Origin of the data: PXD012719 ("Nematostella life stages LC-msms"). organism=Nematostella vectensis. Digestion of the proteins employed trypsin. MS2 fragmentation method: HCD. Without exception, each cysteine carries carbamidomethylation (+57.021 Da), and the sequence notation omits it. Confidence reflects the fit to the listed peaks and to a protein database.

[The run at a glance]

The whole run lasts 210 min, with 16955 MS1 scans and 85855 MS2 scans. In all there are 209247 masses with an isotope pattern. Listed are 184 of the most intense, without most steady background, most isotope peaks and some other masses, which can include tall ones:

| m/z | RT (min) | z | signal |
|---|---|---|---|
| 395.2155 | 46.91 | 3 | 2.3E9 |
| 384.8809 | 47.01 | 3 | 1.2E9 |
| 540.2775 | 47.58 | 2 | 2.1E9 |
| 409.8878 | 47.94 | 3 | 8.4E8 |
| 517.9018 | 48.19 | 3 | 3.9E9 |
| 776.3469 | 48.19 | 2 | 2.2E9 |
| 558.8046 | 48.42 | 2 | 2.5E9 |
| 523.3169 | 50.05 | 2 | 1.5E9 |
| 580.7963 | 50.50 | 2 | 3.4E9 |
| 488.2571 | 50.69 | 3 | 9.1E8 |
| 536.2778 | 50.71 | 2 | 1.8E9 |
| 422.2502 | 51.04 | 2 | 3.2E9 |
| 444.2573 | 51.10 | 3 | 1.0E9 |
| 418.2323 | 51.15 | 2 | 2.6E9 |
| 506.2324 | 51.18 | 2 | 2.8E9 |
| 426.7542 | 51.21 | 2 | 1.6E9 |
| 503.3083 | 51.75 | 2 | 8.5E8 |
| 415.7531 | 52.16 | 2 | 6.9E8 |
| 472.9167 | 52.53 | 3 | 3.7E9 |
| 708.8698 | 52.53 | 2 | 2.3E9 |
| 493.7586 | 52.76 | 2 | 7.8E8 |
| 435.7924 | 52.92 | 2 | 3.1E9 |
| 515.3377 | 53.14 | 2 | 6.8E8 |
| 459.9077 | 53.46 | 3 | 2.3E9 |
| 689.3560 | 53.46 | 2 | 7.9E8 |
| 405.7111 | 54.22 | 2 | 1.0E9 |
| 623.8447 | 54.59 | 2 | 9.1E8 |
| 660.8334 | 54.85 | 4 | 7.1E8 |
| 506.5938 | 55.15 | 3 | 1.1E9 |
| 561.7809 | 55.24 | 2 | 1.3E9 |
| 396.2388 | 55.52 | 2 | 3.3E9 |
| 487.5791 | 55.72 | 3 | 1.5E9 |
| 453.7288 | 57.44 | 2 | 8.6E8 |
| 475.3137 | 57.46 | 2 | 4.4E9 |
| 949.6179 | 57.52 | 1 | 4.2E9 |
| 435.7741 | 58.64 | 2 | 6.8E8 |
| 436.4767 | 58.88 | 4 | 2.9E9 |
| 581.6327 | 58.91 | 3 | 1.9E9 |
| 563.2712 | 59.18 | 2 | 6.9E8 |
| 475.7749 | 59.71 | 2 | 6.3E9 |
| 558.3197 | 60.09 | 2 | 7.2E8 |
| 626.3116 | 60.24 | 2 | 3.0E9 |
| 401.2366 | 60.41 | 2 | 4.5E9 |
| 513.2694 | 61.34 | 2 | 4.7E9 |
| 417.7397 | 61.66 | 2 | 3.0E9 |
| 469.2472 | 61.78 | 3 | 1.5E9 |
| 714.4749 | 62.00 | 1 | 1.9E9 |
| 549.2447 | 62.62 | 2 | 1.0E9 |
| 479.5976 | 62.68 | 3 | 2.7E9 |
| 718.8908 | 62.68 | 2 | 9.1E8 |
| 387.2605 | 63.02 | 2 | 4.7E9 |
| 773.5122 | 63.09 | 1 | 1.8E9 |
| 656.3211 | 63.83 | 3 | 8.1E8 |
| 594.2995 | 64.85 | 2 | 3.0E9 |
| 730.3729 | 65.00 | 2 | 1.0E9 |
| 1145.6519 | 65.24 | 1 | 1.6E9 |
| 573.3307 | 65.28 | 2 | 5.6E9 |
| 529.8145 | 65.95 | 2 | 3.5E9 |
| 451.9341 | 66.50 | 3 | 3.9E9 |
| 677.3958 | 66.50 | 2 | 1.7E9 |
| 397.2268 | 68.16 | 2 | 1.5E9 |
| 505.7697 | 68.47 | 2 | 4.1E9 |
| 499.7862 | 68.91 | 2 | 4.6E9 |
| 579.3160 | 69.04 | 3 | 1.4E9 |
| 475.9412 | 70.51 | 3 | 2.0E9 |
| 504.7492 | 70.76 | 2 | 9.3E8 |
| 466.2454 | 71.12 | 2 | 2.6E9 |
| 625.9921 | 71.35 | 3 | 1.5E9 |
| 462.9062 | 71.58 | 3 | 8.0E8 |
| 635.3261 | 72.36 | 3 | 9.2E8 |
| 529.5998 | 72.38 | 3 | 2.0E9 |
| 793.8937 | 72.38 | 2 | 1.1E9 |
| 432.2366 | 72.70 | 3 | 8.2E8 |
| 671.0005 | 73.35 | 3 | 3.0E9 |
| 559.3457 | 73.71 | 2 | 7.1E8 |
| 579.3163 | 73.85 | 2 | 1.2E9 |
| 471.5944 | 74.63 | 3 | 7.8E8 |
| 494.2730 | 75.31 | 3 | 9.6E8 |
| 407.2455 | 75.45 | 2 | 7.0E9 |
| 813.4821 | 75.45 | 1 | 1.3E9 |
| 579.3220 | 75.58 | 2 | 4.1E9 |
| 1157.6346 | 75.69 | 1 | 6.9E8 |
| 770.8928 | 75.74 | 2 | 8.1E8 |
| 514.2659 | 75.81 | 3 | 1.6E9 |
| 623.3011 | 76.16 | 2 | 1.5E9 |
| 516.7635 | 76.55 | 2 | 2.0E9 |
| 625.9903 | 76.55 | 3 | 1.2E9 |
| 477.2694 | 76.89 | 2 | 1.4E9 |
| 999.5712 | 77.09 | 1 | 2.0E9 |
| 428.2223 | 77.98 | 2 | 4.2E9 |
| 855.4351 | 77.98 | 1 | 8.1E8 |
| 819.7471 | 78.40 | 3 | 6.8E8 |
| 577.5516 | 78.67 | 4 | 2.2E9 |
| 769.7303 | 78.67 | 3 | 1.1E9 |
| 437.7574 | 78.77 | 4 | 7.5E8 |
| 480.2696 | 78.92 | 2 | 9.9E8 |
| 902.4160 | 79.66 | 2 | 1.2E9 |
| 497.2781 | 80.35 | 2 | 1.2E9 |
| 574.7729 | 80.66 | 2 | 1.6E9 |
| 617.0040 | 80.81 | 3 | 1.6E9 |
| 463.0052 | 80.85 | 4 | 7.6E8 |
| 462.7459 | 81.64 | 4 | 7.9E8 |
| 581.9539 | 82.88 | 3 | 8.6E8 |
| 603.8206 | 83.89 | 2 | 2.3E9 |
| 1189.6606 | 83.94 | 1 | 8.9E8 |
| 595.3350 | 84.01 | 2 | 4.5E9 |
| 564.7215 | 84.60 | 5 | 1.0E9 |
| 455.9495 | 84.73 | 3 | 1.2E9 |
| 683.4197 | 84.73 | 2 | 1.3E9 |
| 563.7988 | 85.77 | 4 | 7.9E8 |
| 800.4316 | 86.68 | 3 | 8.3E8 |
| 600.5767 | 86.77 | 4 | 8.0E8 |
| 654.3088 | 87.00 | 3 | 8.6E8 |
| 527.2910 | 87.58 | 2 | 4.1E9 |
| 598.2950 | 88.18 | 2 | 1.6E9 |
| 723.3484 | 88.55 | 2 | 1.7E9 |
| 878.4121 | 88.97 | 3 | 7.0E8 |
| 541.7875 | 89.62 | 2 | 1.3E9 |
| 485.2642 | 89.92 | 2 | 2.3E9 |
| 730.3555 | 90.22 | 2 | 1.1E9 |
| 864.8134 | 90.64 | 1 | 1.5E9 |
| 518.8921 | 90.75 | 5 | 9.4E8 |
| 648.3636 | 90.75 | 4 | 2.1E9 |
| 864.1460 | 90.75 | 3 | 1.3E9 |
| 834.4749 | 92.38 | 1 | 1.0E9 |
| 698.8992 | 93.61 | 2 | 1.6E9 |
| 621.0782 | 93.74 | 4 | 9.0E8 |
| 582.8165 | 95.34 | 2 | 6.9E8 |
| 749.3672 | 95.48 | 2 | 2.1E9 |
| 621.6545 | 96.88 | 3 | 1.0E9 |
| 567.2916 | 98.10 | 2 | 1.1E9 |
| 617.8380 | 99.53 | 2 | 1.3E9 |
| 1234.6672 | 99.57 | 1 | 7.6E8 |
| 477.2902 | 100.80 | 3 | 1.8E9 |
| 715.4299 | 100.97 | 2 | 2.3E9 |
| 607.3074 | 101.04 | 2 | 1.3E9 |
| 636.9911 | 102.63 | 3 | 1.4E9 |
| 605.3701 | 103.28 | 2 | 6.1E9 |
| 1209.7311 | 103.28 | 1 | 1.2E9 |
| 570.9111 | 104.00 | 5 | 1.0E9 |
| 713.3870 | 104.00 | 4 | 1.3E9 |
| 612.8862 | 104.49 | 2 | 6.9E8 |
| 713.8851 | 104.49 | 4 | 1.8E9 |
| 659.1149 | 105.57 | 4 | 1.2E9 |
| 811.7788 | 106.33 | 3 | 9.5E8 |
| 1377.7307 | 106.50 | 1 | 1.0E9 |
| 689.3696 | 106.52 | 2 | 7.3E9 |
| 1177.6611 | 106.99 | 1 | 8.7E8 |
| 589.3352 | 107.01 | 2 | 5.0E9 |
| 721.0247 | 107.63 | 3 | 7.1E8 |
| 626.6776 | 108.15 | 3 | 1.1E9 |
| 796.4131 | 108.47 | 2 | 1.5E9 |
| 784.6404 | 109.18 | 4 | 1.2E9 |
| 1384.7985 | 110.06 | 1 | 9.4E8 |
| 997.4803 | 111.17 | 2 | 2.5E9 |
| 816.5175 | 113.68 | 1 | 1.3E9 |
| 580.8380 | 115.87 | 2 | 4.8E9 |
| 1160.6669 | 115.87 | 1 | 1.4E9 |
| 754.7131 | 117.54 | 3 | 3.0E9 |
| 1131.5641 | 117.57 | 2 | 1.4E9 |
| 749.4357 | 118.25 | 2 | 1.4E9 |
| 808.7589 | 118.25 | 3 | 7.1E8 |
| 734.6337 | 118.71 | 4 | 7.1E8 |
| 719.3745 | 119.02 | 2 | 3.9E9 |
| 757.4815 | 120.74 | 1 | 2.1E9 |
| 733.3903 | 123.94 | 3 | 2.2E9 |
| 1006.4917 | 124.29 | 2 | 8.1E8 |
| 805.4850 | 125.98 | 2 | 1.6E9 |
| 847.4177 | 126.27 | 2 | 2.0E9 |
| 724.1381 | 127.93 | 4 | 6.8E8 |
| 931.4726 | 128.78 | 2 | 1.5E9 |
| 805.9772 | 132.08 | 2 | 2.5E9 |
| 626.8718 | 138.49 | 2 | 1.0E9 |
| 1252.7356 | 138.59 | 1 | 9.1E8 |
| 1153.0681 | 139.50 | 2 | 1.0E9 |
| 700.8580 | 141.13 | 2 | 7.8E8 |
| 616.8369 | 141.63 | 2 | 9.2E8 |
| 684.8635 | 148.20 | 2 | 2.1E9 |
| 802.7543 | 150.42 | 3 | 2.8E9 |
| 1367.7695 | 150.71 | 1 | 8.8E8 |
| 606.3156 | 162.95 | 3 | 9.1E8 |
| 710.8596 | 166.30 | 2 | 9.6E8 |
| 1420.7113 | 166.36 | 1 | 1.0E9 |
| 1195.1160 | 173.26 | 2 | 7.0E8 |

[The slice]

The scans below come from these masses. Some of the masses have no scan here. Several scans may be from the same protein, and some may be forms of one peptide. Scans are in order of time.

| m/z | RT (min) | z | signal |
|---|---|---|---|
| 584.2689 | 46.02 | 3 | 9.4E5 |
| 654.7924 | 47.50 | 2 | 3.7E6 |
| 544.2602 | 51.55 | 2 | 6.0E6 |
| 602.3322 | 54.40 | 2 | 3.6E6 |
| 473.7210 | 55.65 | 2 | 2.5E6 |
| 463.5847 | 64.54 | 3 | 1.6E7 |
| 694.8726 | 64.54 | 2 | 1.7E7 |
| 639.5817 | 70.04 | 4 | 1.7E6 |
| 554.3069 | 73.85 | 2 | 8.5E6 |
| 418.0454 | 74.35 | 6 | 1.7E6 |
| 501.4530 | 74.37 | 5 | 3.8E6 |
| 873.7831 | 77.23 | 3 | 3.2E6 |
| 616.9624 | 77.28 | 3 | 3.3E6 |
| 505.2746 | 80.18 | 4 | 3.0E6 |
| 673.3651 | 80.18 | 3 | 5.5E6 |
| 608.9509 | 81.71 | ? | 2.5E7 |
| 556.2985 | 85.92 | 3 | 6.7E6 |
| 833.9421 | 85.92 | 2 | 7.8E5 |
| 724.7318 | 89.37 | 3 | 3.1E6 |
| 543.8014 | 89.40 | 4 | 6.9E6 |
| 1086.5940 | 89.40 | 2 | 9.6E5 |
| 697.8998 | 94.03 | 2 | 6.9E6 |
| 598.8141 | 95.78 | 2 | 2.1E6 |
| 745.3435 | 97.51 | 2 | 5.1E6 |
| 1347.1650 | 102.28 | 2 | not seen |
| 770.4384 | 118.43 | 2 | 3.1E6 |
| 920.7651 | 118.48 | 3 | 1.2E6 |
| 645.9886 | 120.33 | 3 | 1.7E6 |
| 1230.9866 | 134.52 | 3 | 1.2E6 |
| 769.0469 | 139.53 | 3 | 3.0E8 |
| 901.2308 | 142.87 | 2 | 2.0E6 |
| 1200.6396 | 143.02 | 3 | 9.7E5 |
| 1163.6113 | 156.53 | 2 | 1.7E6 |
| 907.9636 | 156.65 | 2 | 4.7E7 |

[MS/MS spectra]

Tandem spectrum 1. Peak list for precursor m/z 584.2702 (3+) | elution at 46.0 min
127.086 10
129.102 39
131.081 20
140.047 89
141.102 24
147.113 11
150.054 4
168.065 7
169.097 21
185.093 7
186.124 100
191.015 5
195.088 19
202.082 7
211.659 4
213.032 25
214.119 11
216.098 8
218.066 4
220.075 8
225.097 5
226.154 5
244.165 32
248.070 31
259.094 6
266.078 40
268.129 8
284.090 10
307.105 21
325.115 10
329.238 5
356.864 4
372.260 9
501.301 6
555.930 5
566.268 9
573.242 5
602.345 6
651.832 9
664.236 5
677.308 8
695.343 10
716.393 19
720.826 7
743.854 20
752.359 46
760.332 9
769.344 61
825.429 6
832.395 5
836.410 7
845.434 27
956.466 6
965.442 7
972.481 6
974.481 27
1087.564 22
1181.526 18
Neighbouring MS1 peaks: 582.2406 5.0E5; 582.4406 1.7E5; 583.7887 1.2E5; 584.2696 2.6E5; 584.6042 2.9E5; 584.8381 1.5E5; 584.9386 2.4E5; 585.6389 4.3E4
Peaks accounted for: 147.113 [y1] | 244.165 [y2] | 372.260 [y3] | 501.301 [y4] | 602.345 [y5] | 716.393 [y6] | 845.434 [y7] | 974.481 [y8] | 1087.564 [y9] | 651.832 [y11++] | 695.343 [y12++] | 752.359 [y13++] | 832.395 [y14++] | 248.070 [b2] | 664.236 [b6] | 129.102 [y1-H2O] | 226.154 [y2-H2O] | 956.466 [y8-H2O] | 743.854 [y13-NH3++] | 220.075 [a2]
Possible identities:
1. SCNSSQLEENTEKPK (99%)
From: Iron-binding zinc finger CDGSH type domain-containing protein (NEMVEDRAFT_v1g241148, A7RWC5)

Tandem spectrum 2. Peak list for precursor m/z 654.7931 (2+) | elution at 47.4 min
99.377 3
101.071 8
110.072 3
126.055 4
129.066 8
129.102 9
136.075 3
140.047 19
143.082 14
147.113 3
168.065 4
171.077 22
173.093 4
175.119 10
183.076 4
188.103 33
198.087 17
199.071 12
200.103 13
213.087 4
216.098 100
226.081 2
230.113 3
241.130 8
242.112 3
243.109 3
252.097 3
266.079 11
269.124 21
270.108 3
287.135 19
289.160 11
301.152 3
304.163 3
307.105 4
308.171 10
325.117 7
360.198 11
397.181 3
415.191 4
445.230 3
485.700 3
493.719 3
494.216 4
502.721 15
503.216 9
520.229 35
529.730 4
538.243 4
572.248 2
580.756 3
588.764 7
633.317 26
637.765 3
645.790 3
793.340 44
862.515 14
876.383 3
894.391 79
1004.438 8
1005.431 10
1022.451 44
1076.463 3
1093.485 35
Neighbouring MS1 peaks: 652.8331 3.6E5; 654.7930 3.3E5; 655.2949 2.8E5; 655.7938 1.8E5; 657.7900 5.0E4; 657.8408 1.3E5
Peaks accounted for: 175.119 [y1] | 289.160 [y2] | 360.198 [y3] | 520.229 [y4] | 633.317 [y5] | 793.340 [y6] | 397.181 [y6++] | 894.391 [y7] | 1022.451 [y8] | 1093.485 [y9] | 216.098 [b2] | 287.135 [b3] | 415.191 [b4] | 876.383 [y7-H2O] | 1004.438 [y8-H2O] | 1005.431 [y8-NH3] | 502.721 [y8-H2O++] | 503.216 [y8-NH3++] | 1076.463 [y9-NH3] | 538.243 [y9-H2O++] | 588.764 [y10-H2O++] | 198.087 [b2-H2O] | 199.071 [b2-NH3] | 269.124 [b3-H2O] | 270.108 [b3-NH3] | 188.103 [a2] | 645.790 [parent-H2O++] | 173.093 [internal TA] | 200.103 [internal AQ] | 230.113 [internal QT] | 301.152 [internal TAQ] | 101.071 [imm(Q)]
Possible identities:
1. NTAQTCICANR (99%)
From: Succinate-semialdehyde dehydrogenase (NEMVEDRAFT_v1g162370, A7RT61)

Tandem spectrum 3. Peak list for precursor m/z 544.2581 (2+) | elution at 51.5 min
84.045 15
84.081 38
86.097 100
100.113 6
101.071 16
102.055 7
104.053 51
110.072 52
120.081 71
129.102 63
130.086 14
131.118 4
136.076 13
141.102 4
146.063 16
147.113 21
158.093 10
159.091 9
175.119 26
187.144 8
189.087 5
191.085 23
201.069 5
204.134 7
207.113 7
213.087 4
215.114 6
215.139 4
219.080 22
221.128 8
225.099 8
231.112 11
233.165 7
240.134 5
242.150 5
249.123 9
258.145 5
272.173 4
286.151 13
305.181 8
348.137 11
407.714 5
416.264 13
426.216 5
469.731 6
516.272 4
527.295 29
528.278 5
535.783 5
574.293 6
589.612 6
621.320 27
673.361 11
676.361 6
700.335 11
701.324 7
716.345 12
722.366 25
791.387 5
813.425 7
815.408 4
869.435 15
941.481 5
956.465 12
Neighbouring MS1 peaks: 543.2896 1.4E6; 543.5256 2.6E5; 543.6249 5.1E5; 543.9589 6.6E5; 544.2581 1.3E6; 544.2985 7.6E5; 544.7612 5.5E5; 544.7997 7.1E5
Peaks accounted for: 147.113 [y1] | 204.134 [y2] | 305.181 [y3] | 621.320 [y7] | 722.366 [y8] | 869.435 [y9] | 956.465 [y10] | 219.080 [b2] | 129.102 [y1-H2O] | 130.086 [y1-NH3] | 426.216 [y9-H2O++] | 469.731 [y10-H2O++] | 201.069 [b2-H2O] | 348.137 [b3-H2O] | 191.085 [a2] | 84.081 [imm(K-NH3)] | 104.053 [imm(M)] | 120.081 [imm(F)]
Possible identities:
1. MSFTGSTATGK (99%)
From: Succinate-semialdehyde dehydrogenase (NEMVEDRAFT_v1g162370, A7RT61)

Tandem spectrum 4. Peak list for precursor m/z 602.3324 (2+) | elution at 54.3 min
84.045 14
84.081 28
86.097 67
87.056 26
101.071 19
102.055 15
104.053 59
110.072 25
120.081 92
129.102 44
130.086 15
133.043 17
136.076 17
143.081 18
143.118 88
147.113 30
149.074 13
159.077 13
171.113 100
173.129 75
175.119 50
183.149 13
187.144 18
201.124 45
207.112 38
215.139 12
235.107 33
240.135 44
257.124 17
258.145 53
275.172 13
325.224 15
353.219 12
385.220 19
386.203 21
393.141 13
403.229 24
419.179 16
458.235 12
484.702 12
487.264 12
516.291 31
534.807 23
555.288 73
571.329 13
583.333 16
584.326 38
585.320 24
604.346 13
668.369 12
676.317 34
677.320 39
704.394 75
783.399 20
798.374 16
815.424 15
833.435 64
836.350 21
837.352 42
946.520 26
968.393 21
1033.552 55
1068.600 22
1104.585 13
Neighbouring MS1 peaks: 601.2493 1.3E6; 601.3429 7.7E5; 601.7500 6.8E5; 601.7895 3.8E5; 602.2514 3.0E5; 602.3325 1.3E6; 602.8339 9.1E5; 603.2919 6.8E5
Peaks accounted for: 147.113 [y1] | 275.172 [y2] | 403.229 [y3] | 704.394 [y6] | 833.435 [y7] | 946.520 [y8] | 1033.552 [y9] | 1104.585 [y10] | 171.113 [b2] | 258.145 [b3] | 129.102 [y1-H2O] | 130.086 [y1-NH3] | 385.220 [y3-H2O] | 386.203 [y3-NH3] | 815.424 [y7-H2O] | 240.135 [b3-H2O] | 353.219 [b4-H2O] | 143.118 [a2] | 84.045 [imm(E-H2O)] | 84.081 [imm(K-NH3)] | 86.097 [imm(L/I)] | 101.071 [imm(Q)] | 102.055 [imm(E)]
Possible identities:
1. VASLETSIQQK (99%)
From: Transforming acidic coiled-coil-containing protein C-terminal domain-containing protein (NEMVEDRAFT_v1g100030, A7S0Q7)

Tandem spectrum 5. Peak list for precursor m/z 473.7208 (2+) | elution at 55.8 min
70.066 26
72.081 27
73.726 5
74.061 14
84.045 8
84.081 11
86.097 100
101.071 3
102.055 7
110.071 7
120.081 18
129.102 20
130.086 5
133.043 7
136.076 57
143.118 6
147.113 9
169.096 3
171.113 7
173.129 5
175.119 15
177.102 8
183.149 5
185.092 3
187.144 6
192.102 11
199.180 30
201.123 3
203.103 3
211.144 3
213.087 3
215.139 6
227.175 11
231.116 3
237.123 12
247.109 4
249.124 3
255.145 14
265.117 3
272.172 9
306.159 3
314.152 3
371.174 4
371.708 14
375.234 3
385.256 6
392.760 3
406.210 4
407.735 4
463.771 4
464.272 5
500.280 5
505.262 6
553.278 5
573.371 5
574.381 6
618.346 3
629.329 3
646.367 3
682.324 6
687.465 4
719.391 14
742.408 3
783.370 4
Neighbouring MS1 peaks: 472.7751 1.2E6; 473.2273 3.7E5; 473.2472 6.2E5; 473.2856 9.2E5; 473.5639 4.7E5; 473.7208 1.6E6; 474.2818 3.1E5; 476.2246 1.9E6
Peaks accounted for: 147.113 [y1] | 406.210 [y3] | 553.278 [y4] | 682.324 [y5] | 783.370 [y6] | 265.117 [b2] | 129.102 [y1-H2O] | 130.086 [y1-NH3] | 247.109 [b2-H2O] | 237.123 [a2] | 72.081 [imm(V)] | 74.061 [imm(T)] | 84.045 [imm(E-H2O)] | 84.081 [imm(K-NH3)] | 102.055 [imm(E)] | 120.081 [imm(F)] | 133.043 [imm(C(cam))] | 136.076 [imm(Y)]
Possible identities:
1. YTEFCVK (99%)
From: Major facilitator superfamily (MFS) profile domain-containing protein (NEMVEDRAFT_v1g225133, A7TC87)

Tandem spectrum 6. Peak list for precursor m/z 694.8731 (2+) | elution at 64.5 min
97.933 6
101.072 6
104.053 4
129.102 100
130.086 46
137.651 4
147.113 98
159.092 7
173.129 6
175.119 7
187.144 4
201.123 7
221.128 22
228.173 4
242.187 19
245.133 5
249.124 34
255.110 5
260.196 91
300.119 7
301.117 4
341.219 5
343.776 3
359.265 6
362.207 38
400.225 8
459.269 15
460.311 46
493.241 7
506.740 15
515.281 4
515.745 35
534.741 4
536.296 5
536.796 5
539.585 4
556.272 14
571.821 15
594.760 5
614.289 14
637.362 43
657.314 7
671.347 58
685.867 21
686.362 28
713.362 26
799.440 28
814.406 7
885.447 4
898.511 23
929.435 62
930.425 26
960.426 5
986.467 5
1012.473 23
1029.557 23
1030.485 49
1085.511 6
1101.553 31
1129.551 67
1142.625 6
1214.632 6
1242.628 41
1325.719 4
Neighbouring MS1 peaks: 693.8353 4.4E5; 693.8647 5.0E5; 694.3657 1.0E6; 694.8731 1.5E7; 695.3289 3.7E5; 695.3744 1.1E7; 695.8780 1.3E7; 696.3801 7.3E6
Peaks accounted for: 147.113 [y1] | 260.196 [y2] | 359.265 [y3] | 460.311 [y4] | 637.362 [y11++] | 614.289 [b5] | 713.362 [b6] | 814.406 [b7] | 929.435 [b8] | 1030.485 [b9] | 515.745 [b9++] | 1129.551 [b10] | 1242.628 [b11] | 129.102 [y1-H2O] | 130.086 [y1-NH3] | 242.187 [y2-H2O] | 255.110 [b2-NH3] | 1012.473 [b9-H2O] | 506.740 [b9-H2O++] | 556.272 [b10-H2O++] | 1101.553 [a10] | 1214.632 [a11] | 685.867 [parent-H2O++] | 686.362 [parent-NH3++] | 173.129 [internal VT-CO] | 201.123 [internal VT]
Possible identities:
1. DRVNEVTDTVLK (99%)
From: Succinate-semialdehyde dehydrogenase (NEMVEDRAFT_v1g162370, A7RT61)

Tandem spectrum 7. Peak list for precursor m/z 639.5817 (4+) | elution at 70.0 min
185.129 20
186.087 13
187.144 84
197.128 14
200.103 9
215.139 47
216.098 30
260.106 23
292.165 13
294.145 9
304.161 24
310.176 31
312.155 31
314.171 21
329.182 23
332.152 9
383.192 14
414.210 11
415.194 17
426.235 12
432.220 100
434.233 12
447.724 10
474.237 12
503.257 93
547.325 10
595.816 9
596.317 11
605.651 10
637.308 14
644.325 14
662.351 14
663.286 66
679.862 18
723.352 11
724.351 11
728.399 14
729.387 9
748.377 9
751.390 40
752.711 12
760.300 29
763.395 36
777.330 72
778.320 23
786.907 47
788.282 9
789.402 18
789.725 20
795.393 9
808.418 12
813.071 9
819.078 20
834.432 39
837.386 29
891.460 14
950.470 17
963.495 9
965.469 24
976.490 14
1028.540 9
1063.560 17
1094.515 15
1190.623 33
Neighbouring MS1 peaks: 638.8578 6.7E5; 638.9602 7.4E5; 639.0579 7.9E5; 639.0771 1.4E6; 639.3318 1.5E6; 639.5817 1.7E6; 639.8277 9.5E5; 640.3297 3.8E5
Peaks accounted for: 310.176 [y2] | 728.399 [y6] | 891.460 [y7] | 724.351 [y12++] | 447.724 [b8++] | 763.395 [b14++] | 292.165 [y2-H2O] | 748.377 [b7-H2O] | 976.490 [b9-NH3]
Possible identities:
1. VAQSDKHQVLFTGNHYTFAVYK selected as M+2 (90%)
From: Dolichyl-diphosphooligosaccharide--protein glycosyltransferase subunit 1 (NEMVEDRAFT_v1g241029, A7RVR9)

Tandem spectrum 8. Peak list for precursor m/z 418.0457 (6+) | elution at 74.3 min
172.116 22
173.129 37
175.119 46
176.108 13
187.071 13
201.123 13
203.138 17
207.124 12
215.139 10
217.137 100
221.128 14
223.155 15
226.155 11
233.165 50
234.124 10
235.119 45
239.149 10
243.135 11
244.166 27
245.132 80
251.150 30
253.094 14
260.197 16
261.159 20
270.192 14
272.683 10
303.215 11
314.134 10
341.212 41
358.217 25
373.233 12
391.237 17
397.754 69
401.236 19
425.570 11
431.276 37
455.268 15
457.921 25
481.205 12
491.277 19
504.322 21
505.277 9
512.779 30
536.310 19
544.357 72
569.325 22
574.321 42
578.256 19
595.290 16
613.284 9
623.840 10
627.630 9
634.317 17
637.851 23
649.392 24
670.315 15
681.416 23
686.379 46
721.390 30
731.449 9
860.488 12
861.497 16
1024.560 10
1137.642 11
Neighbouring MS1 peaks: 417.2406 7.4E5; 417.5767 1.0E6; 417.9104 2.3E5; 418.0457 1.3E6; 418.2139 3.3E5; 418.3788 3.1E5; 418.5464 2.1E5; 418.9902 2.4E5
Peaks accounted for: 175.119 [y1] | 303.215 [y2] | 431.276 [y3] | 544.357 [y4] | 272.683 [y4++] | 681.416 [y5] | 341.212 [y5++] | 397.754 [y6++] | 455.268 [y7++] | 1024.560 [y8] | 512.779 [y8++] | 1137.642 [y9] | 569.325 [y9++] | 637.851 [y10++] | 425.570 [y10+++] | 686.379 [y11++] | 457.921 [y11+++] | 595.290 [y14+++] | 245.132 [b2] | 358.217 [b3] | 217.137 [a2] | 207.124 [internal HP-CO] | 223.155 [internal HI-CO] | 233.165 [internal LF-CO] | 235.119 [internal HP] | 251.150 [internal HI] | 253.094 [internal DH] | 261.159 [internal LF] | 481.205 [internal HIDD] | 578.256 [internal PHIDD]
Possible identities:
1. IMLFTNCDHPHIDDLHLQKR (99%)
From: DNA helicase (NEMVEDRAFT_v1g238226, A7RH48)

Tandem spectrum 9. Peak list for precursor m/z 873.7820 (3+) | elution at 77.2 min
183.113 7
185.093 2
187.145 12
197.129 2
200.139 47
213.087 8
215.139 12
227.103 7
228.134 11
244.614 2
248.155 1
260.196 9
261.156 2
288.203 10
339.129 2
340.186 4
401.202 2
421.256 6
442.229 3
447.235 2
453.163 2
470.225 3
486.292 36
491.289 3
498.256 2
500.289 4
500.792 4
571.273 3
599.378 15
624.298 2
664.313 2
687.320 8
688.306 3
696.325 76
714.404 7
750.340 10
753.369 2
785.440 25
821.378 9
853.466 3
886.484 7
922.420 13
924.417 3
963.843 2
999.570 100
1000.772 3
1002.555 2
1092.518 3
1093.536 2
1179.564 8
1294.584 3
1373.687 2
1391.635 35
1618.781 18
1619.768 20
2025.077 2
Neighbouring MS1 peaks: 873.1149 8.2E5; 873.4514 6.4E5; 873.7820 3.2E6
Peaks accounted for: none made
Possible identities: unidentified

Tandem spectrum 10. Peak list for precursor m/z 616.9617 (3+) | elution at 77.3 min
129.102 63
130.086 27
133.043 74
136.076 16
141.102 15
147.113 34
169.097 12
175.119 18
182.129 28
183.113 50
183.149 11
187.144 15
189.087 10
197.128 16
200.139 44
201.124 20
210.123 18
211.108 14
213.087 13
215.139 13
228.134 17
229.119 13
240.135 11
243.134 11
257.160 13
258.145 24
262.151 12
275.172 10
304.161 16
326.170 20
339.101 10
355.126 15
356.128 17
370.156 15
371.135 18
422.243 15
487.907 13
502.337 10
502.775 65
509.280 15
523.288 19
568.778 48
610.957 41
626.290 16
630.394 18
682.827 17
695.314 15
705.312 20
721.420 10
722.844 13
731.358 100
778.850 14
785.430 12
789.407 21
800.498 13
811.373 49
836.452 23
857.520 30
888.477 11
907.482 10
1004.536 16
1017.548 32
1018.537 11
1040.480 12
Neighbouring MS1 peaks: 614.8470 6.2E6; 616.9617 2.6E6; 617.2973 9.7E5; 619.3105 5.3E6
Peaks accounted for: 147.113 [y1] | 275.172 [y2] | 422.243 [y3] | 568.778 [y8++] | 626.290 [y9++] | 682.827 [y10++] | 731.358 [y11++] | 487.907 [y11+++] | 811.373 [y12++] | 228.134 [b2] | 129.102 [y1-H2O] | 130.086 [y1-NH3] | 257.160 [y2-H2O] | 258.145 [y2-NH3] | 722.844 [y11-NH3++] | 210.123 [b2-H2O] | 211.108 [b2-NH3] | 370.156 [b3-H2O] | 371.135 [b3-NH3] | 695.314 [b6-H2O] | 705.312 [b11-H2O++] | 778.850 [b12-H2O++] | 200.139 [a2] | 610.957 [parent-H2O+++] | 326.170 [internal PLD] | 133.043 [imm(C(cam))]
Possible identities:
1. QVCPLDNREWEFQK (99%)
From: RING-type domain-containing protein (NEMVEDRAFT_v1g169697, A7SEK8)

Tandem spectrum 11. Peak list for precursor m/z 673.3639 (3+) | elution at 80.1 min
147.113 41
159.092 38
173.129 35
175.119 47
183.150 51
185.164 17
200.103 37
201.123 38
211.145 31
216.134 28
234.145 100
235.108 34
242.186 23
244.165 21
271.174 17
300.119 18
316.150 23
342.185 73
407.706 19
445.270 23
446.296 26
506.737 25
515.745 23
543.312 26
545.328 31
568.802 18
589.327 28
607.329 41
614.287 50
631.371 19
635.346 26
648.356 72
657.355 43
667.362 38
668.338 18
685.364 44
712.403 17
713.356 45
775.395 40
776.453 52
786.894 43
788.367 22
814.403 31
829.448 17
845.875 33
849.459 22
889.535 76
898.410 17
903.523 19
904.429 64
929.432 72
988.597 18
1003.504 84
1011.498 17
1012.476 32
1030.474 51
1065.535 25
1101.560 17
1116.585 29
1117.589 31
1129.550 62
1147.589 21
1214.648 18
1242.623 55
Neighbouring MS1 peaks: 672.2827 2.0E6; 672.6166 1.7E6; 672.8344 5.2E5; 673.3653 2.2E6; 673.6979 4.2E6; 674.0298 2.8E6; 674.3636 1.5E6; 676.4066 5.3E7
Compared with scan 6, this peptide measures about 629.34 Da heavier. The peaks in common include that scan's b6, b7, b8, b9, b9++, b10, b11 and y1. Shifted by that mass: scan 6's y2 to 889.535 (y8 here), y3 to 988.597 (y9 here).
Peaks accounted for: 147.113 [y1] | 234.145 [y2] | 446.296 [y4] | 648.356 [y6] | 776.453 [y7] | 889.535 [y8] | 445.270 [y8++] | 988.597 [y9] | 545.328 [y10++] | 614.287 [b5] | 713.356 [b6] | 814.403 [b7] | 407.706 [b7++] | 929.432 [b8] | 1030.474 [b9] | 515.745 [b9++] | 1129.550 [b10] | 1242.623 [b11] | 786.894 [b14++] | 216.134 [y2-H2O] | 543.312 [y5-H2O] | 1012.476 [b9-H2O] | 506.737 [b9-H2O++] | 685.364 [a6] | 667.362 [parent-H2O+++] | 173.129 [internal VT-CO] | 201.123 [internal VT] | 242.186 [internal LK] | 316.150 [internal VTD]
Possible identities:
1. DRVNEVTDTVLKSDLVSK (99%)
From: Succinate-semialdehyde dehydrogenase (NEMVEDRAFT_v1g162370, A7RT61)

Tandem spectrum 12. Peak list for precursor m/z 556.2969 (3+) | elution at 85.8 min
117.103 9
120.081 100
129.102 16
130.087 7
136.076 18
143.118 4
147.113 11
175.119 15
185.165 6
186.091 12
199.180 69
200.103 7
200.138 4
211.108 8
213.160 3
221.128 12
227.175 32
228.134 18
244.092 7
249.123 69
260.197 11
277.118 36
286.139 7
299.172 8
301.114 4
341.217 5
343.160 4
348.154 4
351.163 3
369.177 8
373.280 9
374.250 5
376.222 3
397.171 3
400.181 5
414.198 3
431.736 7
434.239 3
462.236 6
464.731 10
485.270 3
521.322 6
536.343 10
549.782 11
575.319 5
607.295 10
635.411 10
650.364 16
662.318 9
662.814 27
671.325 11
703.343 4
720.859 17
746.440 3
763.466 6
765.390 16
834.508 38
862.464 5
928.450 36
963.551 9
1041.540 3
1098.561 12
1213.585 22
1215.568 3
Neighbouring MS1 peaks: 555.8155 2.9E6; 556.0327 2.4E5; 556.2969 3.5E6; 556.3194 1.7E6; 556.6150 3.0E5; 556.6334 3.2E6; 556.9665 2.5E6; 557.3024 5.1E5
Peaks accounted for: 175.119 [y1] | 374.250 [y3] | 521.322 [y4] | 650.364 [y5] | 765.390 [y6] | 928.450 [y7] | 464.731 [y7++] | 1041.540 [y8] | 1098.561 [y9] | 549.782 [y9++] | 1213.585 [y10] | 607.295 [y10++] | 671.325 [y11++] | 720.859 [y12++] | 227.175 [b2] | 662.318 [y11-H2O++] | 662.814 [y11-NH3++] | 199.180 [a2] | 185.165 [internal IV-CO] | 200.138 [internal AK] | 213.160 [internal IV] | 228.134 [internal VQ] | 244.092 [internal QD] | 249.123 [internal EF-CO] | 277.118 [internal EF] | 286.139 [internal DGI] | 301.114 [internal QDG] | 341.217 [internal IVQ] | 343.160 [internal VQD] | 348.154 [internal EFA] | 400.181 [internal VQDG] | 414.198 [internal QDGI] | 120.081 [imm(F)] | 136.076 [imm(Y)]
Possible identities:
1. IIVQDGIYDEFAKR (99%)
From: Succinate-semialdehyde dehydrogenase (NEMVEDRAFT_v1g162370, A7RT61)

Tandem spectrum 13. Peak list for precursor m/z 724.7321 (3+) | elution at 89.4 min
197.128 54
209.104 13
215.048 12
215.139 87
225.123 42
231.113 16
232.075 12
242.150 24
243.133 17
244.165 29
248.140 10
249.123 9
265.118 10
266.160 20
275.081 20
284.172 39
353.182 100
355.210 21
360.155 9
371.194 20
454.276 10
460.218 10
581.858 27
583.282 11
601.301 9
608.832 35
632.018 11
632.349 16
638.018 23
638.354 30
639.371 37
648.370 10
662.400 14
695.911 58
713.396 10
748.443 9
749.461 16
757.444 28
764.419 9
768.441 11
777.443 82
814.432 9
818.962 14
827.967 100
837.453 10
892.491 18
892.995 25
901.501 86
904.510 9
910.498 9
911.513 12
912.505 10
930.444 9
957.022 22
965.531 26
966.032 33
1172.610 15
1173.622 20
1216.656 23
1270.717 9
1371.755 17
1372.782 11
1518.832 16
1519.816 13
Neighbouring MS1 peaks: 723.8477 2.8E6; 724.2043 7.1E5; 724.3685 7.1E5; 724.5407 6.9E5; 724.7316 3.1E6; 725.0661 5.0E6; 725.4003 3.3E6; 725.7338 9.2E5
Peaks accounted for: 284.172 [y2] | 355.210 [y3] | 454.276 [y4] | 749.461 [y7] | 581.858 [y11++] | 639.371 [y12++] | 695.911 [y13++] | 777.443 [y14++] | 827.967 [y15++] | 901.501 [y16++] | 965.531 [y17++] | 243.133 [b2] | 371.194 [b3] | 266.160 [y2-H2O] | 768.441 [y14-H2O++] | 818.962 [y15-H2O++] | 892.491 [y16-H2O++] | 892.995 [y16-NH3++] | 957.022 [y17-NH3++] | 225.123 [b2-H2O] | 353.182 [b3-H2O] | 601.301 [b5-H2O] | 215.139 [a2] | 197.128 [internal PV] | 209.104 [internal AH] | 231.113 [internal FT-H2O] | 242.150 [internal LQ] | 249.123 [internal FT] | 265.118 [internal TY] | 966.032 [y17++ M+1]
Possible identities:
1. ELQFTYLDTVGRPVVVAHK (99%)
From: Dolichyl-diphosphooligosaccharide--protein glycosyltransferase subunit 1 (NEMVEDRAFT_v1g241029, A7RVR9)

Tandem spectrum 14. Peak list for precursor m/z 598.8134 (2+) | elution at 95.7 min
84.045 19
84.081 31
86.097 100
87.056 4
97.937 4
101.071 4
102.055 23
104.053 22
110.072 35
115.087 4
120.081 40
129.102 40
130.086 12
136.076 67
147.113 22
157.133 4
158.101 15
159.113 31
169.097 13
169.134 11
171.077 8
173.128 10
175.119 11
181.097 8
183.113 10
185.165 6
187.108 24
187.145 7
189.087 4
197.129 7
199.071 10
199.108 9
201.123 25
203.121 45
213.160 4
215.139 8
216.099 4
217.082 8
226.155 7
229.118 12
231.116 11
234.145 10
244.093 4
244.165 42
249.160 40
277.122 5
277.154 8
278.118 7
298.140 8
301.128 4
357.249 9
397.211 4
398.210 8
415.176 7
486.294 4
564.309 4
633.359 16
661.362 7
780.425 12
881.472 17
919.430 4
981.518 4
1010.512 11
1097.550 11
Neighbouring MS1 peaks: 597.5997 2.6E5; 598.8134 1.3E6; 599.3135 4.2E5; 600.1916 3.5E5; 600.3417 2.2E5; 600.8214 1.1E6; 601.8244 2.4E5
Peaks accounted for: none made
Possible identities: no confident match

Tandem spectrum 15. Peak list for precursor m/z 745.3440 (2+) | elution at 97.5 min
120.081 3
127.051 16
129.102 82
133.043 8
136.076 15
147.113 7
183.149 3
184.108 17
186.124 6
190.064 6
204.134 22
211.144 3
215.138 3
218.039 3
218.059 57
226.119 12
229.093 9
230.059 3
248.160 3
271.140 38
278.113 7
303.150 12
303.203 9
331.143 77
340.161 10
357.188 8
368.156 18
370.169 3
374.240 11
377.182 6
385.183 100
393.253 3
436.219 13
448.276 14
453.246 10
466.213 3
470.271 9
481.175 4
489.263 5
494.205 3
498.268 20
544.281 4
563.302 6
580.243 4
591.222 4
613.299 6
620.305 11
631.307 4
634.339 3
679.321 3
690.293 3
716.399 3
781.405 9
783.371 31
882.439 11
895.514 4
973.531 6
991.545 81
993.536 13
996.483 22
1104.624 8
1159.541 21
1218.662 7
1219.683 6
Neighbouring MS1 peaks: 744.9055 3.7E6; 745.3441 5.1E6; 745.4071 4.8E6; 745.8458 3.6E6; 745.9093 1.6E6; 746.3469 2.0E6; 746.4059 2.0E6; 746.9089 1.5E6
Peaks accounted for: 147.113 [y1] | 204.134 [y2] | 303.203 [y3] | 374.240 [y4] | 489.263 [y5] | 620.305 [y6] | 783.371 [y7] | 882.439 [y8] | 996.483 [y9] | 1159.541 [y10] | 218.059 [b2] | 331.143 [b3] | 494.205 [b4] | 129.102 [y1-H2O] | 186.124 [y2-H2O] | 591.222 [b5-NH3] | 690.293 [b6-NH3] | 133.043 [a1] | 190.064 [a2] | 303.150 [a3] | 466.213 [a4] | 377.182 [internal YNV] | 481.175 [internal YMDA] | 136.076 [imm(Y)]
Possible identities:
1. CGLYNVYMDAVGK (99%)
From: Dolichyl-diphosphooligosaccharide--protein glycosyltransferase subunit 1 (NEMVEDRAFT_v1g241029, A7RVR9)

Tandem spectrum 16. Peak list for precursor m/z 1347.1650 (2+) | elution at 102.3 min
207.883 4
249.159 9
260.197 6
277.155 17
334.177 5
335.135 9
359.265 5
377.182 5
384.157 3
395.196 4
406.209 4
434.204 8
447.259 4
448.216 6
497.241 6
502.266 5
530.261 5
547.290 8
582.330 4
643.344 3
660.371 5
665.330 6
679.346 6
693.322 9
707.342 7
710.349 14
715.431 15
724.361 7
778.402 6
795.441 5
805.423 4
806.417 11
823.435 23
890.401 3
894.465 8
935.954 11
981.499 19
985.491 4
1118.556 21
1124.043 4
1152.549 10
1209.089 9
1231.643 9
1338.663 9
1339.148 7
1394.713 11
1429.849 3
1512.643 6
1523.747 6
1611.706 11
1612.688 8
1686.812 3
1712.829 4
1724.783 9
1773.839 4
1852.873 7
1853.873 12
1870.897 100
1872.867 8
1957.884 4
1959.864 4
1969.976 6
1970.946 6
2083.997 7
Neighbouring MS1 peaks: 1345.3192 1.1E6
Peaks accounted for: 260.197 [y2] | 359.265 [y3] | 894.465 [y8] | 981.499 [y9] | 1118.556 [y10] | 1231.643 [y11] | 1394.713 [y12] | 1523.747 [y13] | 1686.812 [y14] | 1773.839 [y15] | 1870.897 [y16] | 935.954 [y16++] | 1969.976 [y17] | 985.491 [y17++] | 2083.997 [y18] | 1124.043 [y19++] | 1152.549 [y20++] | 1209.089 [y21++] | 277.155 [b2] | 447.259 [b4] | 724.361 [b6] | 823.435 [b7] | 1712.829 [b14] | 1852.873 [y16-H2O] | 1853.873 [y16-NH3] | 707.342 [b6-NH3] | 805.423 [b7-H2O] | 806.417 [b7-NH3] | 249.159 [a2] | 795.441 [a7] | 1338.663 [parent-NH3++] | 334.177 [internal IGY] | 335.135 [internal GYN] | 377.182 [internal YNV] | 434.204 [internal GYNV] | 448.216 [internal IGYN]
Possible identities:
1. YLIGYNVPSYEYLHSSGNNYVLK (99%)
From: Dolichyl-diphosphooligosaccharide--protein glycosyltransferase subunit 1 (NEMVEDRAFT_v1g241029, A7RVR9)

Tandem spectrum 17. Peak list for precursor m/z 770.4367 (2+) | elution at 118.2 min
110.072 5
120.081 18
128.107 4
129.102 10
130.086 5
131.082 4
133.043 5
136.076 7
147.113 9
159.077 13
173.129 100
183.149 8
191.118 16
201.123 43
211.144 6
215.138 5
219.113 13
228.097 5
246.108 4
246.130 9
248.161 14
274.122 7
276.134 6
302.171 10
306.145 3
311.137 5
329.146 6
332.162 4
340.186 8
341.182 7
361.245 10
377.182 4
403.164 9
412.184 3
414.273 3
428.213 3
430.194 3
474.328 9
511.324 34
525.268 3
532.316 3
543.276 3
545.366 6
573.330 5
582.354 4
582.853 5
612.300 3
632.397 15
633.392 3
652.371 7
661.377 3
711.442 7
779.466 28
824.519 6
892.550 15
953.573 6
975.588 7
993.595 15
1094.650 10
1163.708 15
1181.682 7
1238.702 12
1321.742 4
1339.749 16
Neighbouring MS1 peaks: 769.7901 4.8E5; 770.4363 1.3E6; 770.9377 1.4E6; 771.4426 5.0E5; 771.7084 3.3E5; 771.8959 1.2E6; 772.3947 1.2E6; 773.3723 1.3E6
Peaks accounted for: 147.113 [y1] | 248.161 [y2] | 361.245 [y3] | 474.328 [y4] | 545.366 [y5] | 632.397 [y6] | 779.466 [y7] | 892.550 [y8] | 993.595 [y9] | 1094.650 [y10] | 1181.682 [y11] | 1238.702 [y12] | 1339.749 [y13] | 201.123 [b2] | 302.171 [b3] | 129.102 [y1-H2O] | 130.086 [y1-NH3] | 975.588 [y9-H2O] | 1321.742 [y13-H2O] | 661.377 [y13-H2O++] | 341.182 [b4-H2O] | 428.213 [b5-H2O] | 173.129 [a2] | 131.082 [internal TG-CO] | 159.077 [internal TG] | 215.138 [internal IT] | 228.097 [internal TGS-H2O] | 246.108 [internal TGS] | 306.145 [internal FSA] | 120.081 [imm(F)]
Possible identities:
1. SITGSTTLFSALLTK (99%)
From: DNA helicase (NEMVEDRAFT_v1g238226, A7RH48)

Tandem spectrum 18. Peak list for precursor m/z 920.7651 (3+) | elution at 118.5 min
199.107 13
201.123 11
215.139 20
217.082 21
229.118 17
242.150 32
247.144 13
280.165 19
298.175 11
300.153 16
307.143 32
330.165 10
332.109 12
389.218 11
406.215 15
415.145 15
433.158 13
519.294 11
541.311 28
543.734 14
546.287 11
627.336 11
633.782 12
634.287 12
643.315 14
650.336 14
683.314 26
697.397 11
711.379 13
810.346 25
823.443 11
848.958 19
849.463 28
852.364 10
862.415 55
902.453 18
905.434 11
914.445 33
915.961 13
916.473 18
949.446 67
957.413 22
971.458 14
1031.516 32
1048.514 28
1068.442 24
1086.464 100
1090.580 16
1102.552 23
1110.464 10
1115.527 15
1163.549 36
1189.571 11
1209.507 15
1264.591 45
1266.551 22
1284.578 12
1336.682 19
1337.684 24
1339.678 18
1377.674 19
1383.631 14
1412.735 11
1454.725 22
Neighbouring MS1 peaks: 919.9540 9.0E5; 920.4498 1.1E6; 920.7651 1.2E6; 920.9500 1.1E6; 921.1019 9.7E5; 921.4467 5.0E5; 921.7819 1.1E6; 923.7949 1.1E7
Peaks accounted for: 307.143 [y2] | 406.215 [y3] | 519.294 [y4] | 650.336 [y5] | 862.415 [y7] | 949.446 [y8] | 1048.514 [y9] | 1163.549 [y10] | 1264.591 [y11] | 1377.674 [y12] | 902.453 [y16++] | 810.346 [b7] | 957.413 [b8] | 1086.464 [b9] | 543.734 [b9++] | 1284.578 [b11] | 1383.631 [b12] | 1068.442 [b9-H2O] | 1266.551 [b11-H2O] | 633.782 [b11-H2O++] | 683.314 [b12-H2O++] | 199.107 [internal PT] | 201.123 [internal TV] | 215.139 [internal LT] | 217.082 [internal TD] | 280.165 [internal PTV-H2O] | 298.175 [internal PTV] | 330.165 [internal LTD] | 627.336 [internal PTVLTD] | 634.287 [b11-H2O++ M+1]
Possible identities:
1. HPQGENFFEPTVLTDVSPDMLVCK (90%)
From: Succinate-semialdehyde dehydrogenase (NEMVEDRAFT_v1g162370, A7RT61)

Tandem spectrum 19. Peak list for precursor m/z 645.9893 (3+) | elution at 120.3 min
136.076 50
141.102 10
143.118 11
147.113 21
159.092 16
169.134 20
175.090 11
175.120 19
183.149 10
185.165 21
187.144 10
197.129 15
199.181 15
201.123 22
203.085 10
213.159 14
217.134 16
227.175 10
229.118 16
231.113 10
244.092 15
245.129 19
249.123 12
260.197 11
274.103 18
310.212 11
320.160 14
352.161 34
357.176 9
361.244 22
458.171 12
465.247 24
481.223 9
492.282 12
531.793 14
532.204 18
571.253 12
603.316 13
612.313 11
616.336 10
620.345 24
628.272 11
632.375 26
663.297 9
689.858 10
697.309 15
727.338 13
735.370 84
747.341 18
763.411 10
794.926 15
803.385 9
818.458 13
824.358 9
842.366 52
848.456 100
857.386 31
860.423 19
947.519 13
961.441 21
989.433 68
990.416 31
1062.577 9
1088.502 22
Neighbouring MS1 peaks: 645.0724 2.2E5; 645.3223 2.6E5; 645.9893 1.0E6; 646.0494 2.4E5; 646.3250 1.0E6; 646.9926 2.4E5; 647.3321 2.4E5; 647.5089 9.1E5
Peaks accounted for: 147.113 [y1] | 260.197 [y2] | 361.244 [y3] | 492.282 [y4] | 620.345 [y5] | 735.370 [y6] | 848.456 [y7] | 947.519 [y8] | 352.161 [b3] | 465.247 [b4] | 612.313 [b5] | 727.338 [b6] | 842.366 [b7] | 989.433 [b8] | 1088.502 [b9] | 603.316 [y5-NH3] | 824.358 [b7-H2O] | 961.441 [a8] | 185.165 [internal VI-CO] | 201.123 [internal ID-CO] | 213.159 [internal VI] | 229.118 [internal ID] | 244.092 [internal DQ] | 357.176 [internal IDQ]
Possible identities:
1. VDHIFDDFVIDQMTLK (99%)
From: Dolichyl-diphosphooligosaccharide--protein glycosyltransferase subunit 1 (NEMVEDRAFT_v1g241029, A7RVR9)

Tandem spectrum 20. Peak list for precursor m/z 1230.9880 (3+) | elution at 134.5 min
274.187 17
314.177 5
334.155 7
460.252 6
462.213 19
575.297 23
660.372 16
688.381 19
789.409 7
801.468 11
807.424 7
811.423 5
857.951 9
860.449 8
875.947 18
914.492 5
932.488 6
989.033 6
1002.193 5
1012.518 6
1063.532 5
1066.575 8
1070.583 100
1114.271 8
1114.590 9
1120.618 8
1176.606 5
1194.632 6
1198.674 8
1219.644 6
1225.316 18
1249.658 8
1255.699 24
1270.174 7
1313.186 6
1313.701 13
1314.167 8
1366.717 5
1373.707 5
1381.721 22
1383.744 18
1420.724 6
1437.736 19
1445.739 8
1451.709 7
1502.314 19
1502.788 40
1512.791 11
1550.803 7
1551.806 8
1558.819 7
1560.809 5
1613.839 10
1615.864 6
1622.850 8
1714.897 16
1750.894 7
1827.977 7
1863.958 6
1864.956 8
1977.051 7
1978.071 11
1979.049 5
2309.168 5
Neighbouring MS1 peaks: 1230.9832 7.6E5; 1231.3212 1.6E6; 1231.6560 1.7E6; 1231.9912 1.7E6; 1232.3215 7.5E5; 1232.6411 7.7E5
Peaks accounted for: 274.187 [y2] | 460.252 [y4] | 660.372 [y6] | 789.409 [y7] | 860.449 [y8] | 1070.583 [y10] | 1198.674 [y11] | 1255.699 [y12] | 1383.744 [y13] | 1512.791 [y14] | 1613.839 [y15] | 807.424 [y15++] | 1714.897 [y16] | 857.951 [y16++] | 1827.977 [y17] | 914.492 [y17++] | 1313.186 [y24++] | 1381.721 [y25++] | 1445.739 [y26++] | 1502.314 [y27++] | 1558.819 [y28++] | 334.155 [b2] | 462.213 [b3] | 575.297 [b4] | 688.381 [b5] | 801.468 [b6] | 1066.575 [b8] | 1194.632 [b9] | 1437.736 [b11] | 1550.803 [b12] | 811.423 [b13++] | 1750.894 [b14] | 875.947 [b14++] | 1863.958 [b15] | 932.488 [b15++] | 1977.051 [b16] | 989.033 [b16++] | 1366.717 [y13-NH3] | 1225.316 [parent-NH3+++] | 1551.806 [b12 M+1] | 1864.956 [b15 M+1] | 1978.071 [b16 M+1]
Possible identities:
1. WFQLILQHQNELAELLTTEQGKPLAESLGEVR (98%)
From: Succinate-semialdehyde dehydrogenase (NEMVEDRAFT_v1g162370, A7RT61)

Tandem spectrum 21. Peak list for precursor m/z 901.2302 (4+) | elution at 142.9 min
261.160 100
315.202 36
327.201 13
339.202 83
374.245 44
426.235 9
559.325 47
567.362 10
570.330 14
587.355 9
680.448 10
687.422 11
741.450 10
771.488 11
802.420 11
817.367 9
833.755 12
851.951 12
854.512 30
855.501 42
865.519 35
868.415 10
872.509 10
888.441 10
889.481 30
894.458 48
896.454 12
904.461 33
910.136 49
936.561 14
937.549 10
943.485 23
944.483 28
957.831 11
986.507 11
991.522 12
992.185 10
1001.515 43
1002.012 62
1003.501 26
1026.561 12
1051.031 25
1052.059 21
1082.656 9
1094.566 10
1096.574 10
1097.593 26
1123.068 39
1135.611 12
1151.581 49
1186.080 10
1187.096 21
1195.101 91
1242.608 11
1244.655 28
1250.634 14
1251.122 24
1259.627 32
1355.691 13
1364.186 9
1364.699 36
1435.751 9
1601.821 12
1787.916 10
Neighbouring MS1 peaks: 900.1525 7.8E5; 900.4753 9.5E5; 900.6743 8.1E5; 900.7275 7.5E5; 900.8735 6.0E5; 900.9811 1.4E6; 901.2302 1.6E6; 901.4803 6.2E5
Peaks accounted for: 315.202 [y3] | 559.325 [y5] | 687.422 [y6] | 889.481 [y8] | 1026.561 [y9] | 1097.593 [y10] | 1244.655 [y11] | 1601.821 [y14] | 1787.916 [y16] | 894.458 [y16++] | 1001.515 [y18++] | 1051.031 [y19++] | 1094.566 [y20++] | 1123.068 [y21++] | 1151.581 [y22++] | 1195.101 [y23++] | 1364.186 [y26++] | 943.485 [y27+++] | 261.160 [b2] | 374.245 [b3] | 587.355 [b5] | 771.488 [b7] | 872.509 [b8] | 1082.656 [b10] | 1355.691 [b26++] | 1186.080 [y23-H2O++] | 1250.634 [y24-NH3++] | 570.330 [b5-NH3] | 854.512 [b8-H2O] | 855.501 [b8-NH3] | 327.201 [internal LVN] | 339.202 [internal PLQ] | 426.235 [internal PLQS] | 1002.012 [y18++ M+1] | 1364.699 [y26++ M+1]
Possible identities:
1. IFLVNLATPLQSGGSVDVSVEEVFAHAMKPFPAK selected as M+3 (85%)
2. IFLVNLATPLQ(deam)SGGSVDVSVEEVFAHAMKPFPAK selected as M+2 (15%)
A deamidated peptide is hard to tell from a heavier isotope of the unmodified one.
From: Dolichyl-diphosphooligosaccharide--protein glycosyltransferase subunit 1 (NEMVEDRAFT_v1g241029, A7RVR9)

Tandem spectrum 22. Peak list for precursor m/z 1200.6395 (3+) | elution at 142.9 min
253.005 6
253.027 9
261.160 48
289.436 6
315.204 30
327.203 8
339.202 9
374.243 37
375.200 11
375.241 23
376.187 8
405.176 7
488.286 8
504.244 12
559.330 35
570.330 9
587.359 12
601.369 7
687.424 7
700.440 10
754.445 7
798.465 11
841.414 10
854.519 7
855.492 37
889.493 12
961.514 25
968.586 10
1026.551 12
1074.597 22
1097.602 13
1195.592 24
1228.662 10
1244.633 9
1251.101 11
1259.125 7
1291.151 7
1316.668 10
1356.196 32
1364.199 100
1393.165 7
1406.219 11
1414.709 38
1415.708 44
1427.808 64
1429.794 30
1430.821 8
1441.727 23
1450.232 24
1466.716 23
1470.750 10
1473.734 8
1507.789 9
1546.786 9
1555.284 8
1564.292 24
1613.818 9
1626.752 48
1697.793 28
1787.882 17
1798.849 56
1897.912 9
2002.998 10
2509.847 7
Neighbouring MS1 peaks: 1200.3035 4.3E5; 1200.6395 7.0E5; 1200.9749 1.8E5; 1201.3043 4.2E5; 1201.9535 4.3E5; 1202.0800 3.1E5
Peaks accounted for: 315.204 [y3] | 559.330 [y5] | 687.424 [y6] | 889.493 [y8] | 1026.551 [y9] | 1097.602 [y10] | 1787.882 [y16] | 1259.125 [y24++] | 1364.199 [y26++] | 1414.709 [y27++] | 1450.232 [y28++] | 261.160 [b2] | 374.243 [b3] | 587.359 [b5] | 700.440 [b6] | 1406.219 [y27-NH3++] | 1441.727 [y28-NH3++] | 1555.284 [y30-NH3++] | 570.330 [b5-NH3] | 754.445 [b7-NH3] | 854.519 [b8-H2O] | 855.492 [b8-NH3] | 327.203 [internal LVN] | 339.202 [internal PLQ] | 376.187 [internal EVF]
Possible identities:
1. IFLVNLATPLQSGGSVDVSVEEVFAHAMKPFPAK selected as M+1 (90%)
From: Dolichyl-diphosphooligosaccharide--protein glycosyltransferase subunit 1 (NEMVEDRAFT_v1g241029, A7RVR9)

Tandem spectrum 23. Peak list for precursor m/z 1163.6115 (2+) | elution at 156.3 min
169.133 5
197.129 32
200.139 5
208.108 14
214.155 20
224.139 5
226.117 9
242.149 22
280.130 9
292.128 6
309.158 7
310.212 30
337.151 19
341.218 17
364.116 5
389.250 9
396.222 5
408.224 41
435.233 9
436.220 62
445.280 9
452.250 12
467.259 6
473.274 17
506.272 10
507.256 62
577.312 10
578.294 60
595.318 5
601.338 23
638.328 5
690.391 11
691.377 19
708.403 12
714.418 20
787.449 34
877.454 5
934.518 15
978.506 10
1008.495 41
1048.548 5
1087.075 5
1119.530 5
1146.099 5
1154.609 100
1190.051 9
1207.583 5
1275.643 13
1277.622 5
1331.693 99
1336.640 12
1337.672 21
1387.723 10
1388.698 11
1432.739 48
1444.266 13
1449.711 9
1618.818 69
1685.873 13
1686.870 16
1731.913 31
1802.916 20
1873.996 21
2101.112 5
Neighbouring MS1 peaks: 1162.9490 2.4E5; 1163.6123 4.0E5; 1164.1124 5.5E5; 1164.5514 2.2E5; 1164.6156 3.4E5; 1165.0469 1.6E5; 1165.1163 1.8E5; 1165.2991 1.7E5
Peaks accounted for: 389.250 [y3] | 577.312 [y5] | 690.391 [y6] | 787.449 [y7] | 934.518 [y8] | 1048.548 [y9] | 1331.693 [y11] | 1432.739 [y12] | 1618.818 [y13] | 1731.913 [y14] | 2101.112 [y19] | 226.117 [b2] | 595.318 [b7] | 708.403 [b8] | 208.108 [b2-H2O] | 280.130 [b3-NH3] | 337.151 [b4-NH3] | 435.233 [b5-H2O] | 436.220 [b5-NH3] | 506.272 [b6-H2O] | 507.256 [b6-NH3] | 578.294 [b7-NH3] | 691.377 [b8-NH3] | 877.454 [b9-NH3] | 978.506 [b10-NH3] | 1154.609 [parent-H2O++] | 242.149 [internal VAA] | 396.222 [internal PAGVA] | 467.259 [internal PAGVAA]
Possible identities:
1. QPAGVAALWTPWNFPLGMITR (99%)
From: Succinate-semialdehyde dehydrogenase (NEMVEDRAFT_v1g162370, A7RT61)

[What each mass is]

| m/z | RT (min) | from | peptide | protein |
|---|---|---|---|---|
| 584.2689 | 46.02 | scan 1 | SCNSSQLEENTEKPK | Iron-binding zinc finger CDGSH type domain-containing protein (A7RWC5) |
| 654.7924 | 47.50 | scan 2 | NTAQTCICANR | Succinate-semialdehyde dehydrogenase (A7RT61) |
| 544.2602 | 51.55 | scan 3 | MSFTGSTATGK | Succinate-semialdehyde dehydrogenase (A7RT61) |
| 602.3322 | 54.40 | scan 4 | VASLETSIQQK | Transforming acidic coiled-coil-containing protein C-terminal domain-containing protein (A7S0Q7) |
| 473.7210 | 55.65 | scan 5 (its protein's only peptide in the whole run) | YTEFCVK | Major facilitator superfamily (MFS) profile domain-containing protein (A7TC87) (rests on one peptide) |
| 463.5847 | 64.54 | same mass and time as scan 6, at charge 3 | DRVNEVTDTVLK | Succinate-semialdehyde dehydrogenase (A7RT61) |
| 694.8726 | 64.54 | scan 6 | DRVNEVTDTVLK | Succinate-semialdehyde dehydrogenase (A7RT61) |
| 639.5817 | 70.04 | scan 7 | VAQSDKHQVLFTGNHYTFAVYK selected as M+2 | Dolichyl-diphosphooligosaccharide--protein glycosyltransferase subunit 1 (A7RVR9) |
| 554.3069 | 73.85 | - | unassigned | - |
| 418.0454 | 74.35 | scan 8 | IMLFTNCDHPHIDDLHLQKR | DNA helicase (A7RH48) |
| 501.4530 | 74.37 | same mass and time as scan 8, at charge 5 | IMLFTNCDHPHIDDLHLQKR | DNA helicase (A7RH48) |
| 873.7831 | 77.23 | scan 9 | unassigned | - |
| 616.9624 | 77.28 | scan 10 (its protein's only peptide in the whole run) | QVCPLDNREWEFQK | RING-type domain-containing protein (A7SEK8) (rests on one peptide) |
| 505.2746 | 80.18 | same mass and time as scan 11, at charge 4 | DRVNEVTDTVLKSDLVSK | Succinate-semialdehyde dehydrogenase (A7RT61) |
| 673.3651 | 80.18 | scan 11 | DRVNEVTDTVLKSDLVSK | Succinate-semialdehyde dehydrogenase (A7RT61) |
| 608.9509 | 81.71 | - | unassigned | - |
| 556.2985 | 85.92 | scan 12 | IIVQDGIYDEFAKR | Succinate-semialdehyde dehydrogenase (A7RT61) |
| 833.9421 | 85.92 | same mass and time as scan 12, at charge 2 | IIVQDGIYDEFAKR | Succinate-semialdehyde dehydrogenase (A7RT61) |
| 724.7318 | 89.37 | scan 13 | ELQFTYLDTVGRPVVVAHK | Dolichyl-diphosphooligosaccharide--protein glycosyltransferase subunit 1 (A7RVR9) |
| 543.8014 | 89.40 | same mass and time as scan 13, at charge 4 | ELQFTYLDTVGRPVVVAHK | Dolichyl-diphosphooligosaccharide--protein glycosyltransferase subunit 1 (A7RVR9) |
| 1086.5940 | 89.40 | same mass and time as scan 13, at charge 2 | ELQFTYLDTVGRPVVVAHK | Dolichyl-diphosphooligosaccharide--protein glycosyltransferase subunit 1 (A7RVR9) |
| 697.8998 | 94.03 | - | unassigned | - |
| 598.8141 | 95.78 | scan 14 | unassigned | - |
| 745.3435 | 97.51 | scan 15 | CGLYNVYMDAVGK | Dolichyl-diphosphooligosaccharide--protein glycosyltransferase subunit 1 (A7RVR9) |
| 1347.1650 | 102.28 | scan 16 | YLIGYNVPSYEYLHSSGNNYVLK | Dolichyl-diphosphooligosaccharide--protein glycosyltransferase subunit 1 (A7RVR9) |
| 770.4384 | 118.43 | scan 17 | SITGSTTLFSALLTK | DNA helicase (A7RH48) |
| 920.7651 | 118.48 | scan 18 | HPQGENFFEPTVLTDVSPDMLVCK | Succinate-semialdehyde dehydrogenase (A7RT61) |
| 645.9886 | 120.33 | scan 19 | VDHIFDDFVIDQMTLK | Dolichyl-diphosphooligosaccharide--protein glycosyltransferase subunit 1 (A7RVR9) |
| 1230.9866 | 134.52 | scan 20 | WFQLILQHQNELAELLTTEQGKPLAESLGEVR | Succinate-semialdehyde dehydrogenase (A7RT61) |
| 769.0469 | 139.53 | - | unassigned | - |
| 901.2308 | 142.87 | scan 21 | IFLVNLATPLQSGGSVDVSVEEVFAHAMKPFPAK selected as M+3 | Dolichyl-diphosphooligosaccharide--protein glycosyltransferase subunit 1 (A7RVR9) |
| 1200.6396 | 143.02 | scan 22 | IFLVNLATPLQSGGSVDVSVEEVFAHAMKPFPAK selected as M+1 | Dolichyl-diphosphooligosaccharide--protein glycosyltransferase subunit 1 (A7RVR9) |
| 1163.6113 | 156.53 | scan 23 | QPAGVAALWTPWNFPLGMITR | Succinate-semialdehyde dehydrogenase (A7RT61) |
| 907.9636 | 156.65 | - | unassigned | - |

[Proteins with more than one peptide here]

- Scans 2, 3, 6, 11, 12, 18, 20 and 23: 8 peptides of Succinate-semialdehyde dehydrogenase (NEMVEDRAFT_v1g162370, A7RT61). These scans cover residues 79-110, 145-165, 214-242, 287-311 and 365-388 of its 491 residues.
- Scans 7, 13, 15, 16, 19, 21 and 22: 6 peptides of Dolichyl-diphosphooligosaccharide--protein glycosyltransferase subunit 1 (NEMVEDRAFT_v1g241029, A7RVR9). These scans cover residues 109-164, 325-347, 351-366, 390-408 and 485-497 of its 602 residues.
- Scans 8 and 17: 2 peptides of DNA helicase (NEMVEDRAFT_v1g238226, A7RH48). These scans cover residues 163-182 and 371-385 of its 607 residues.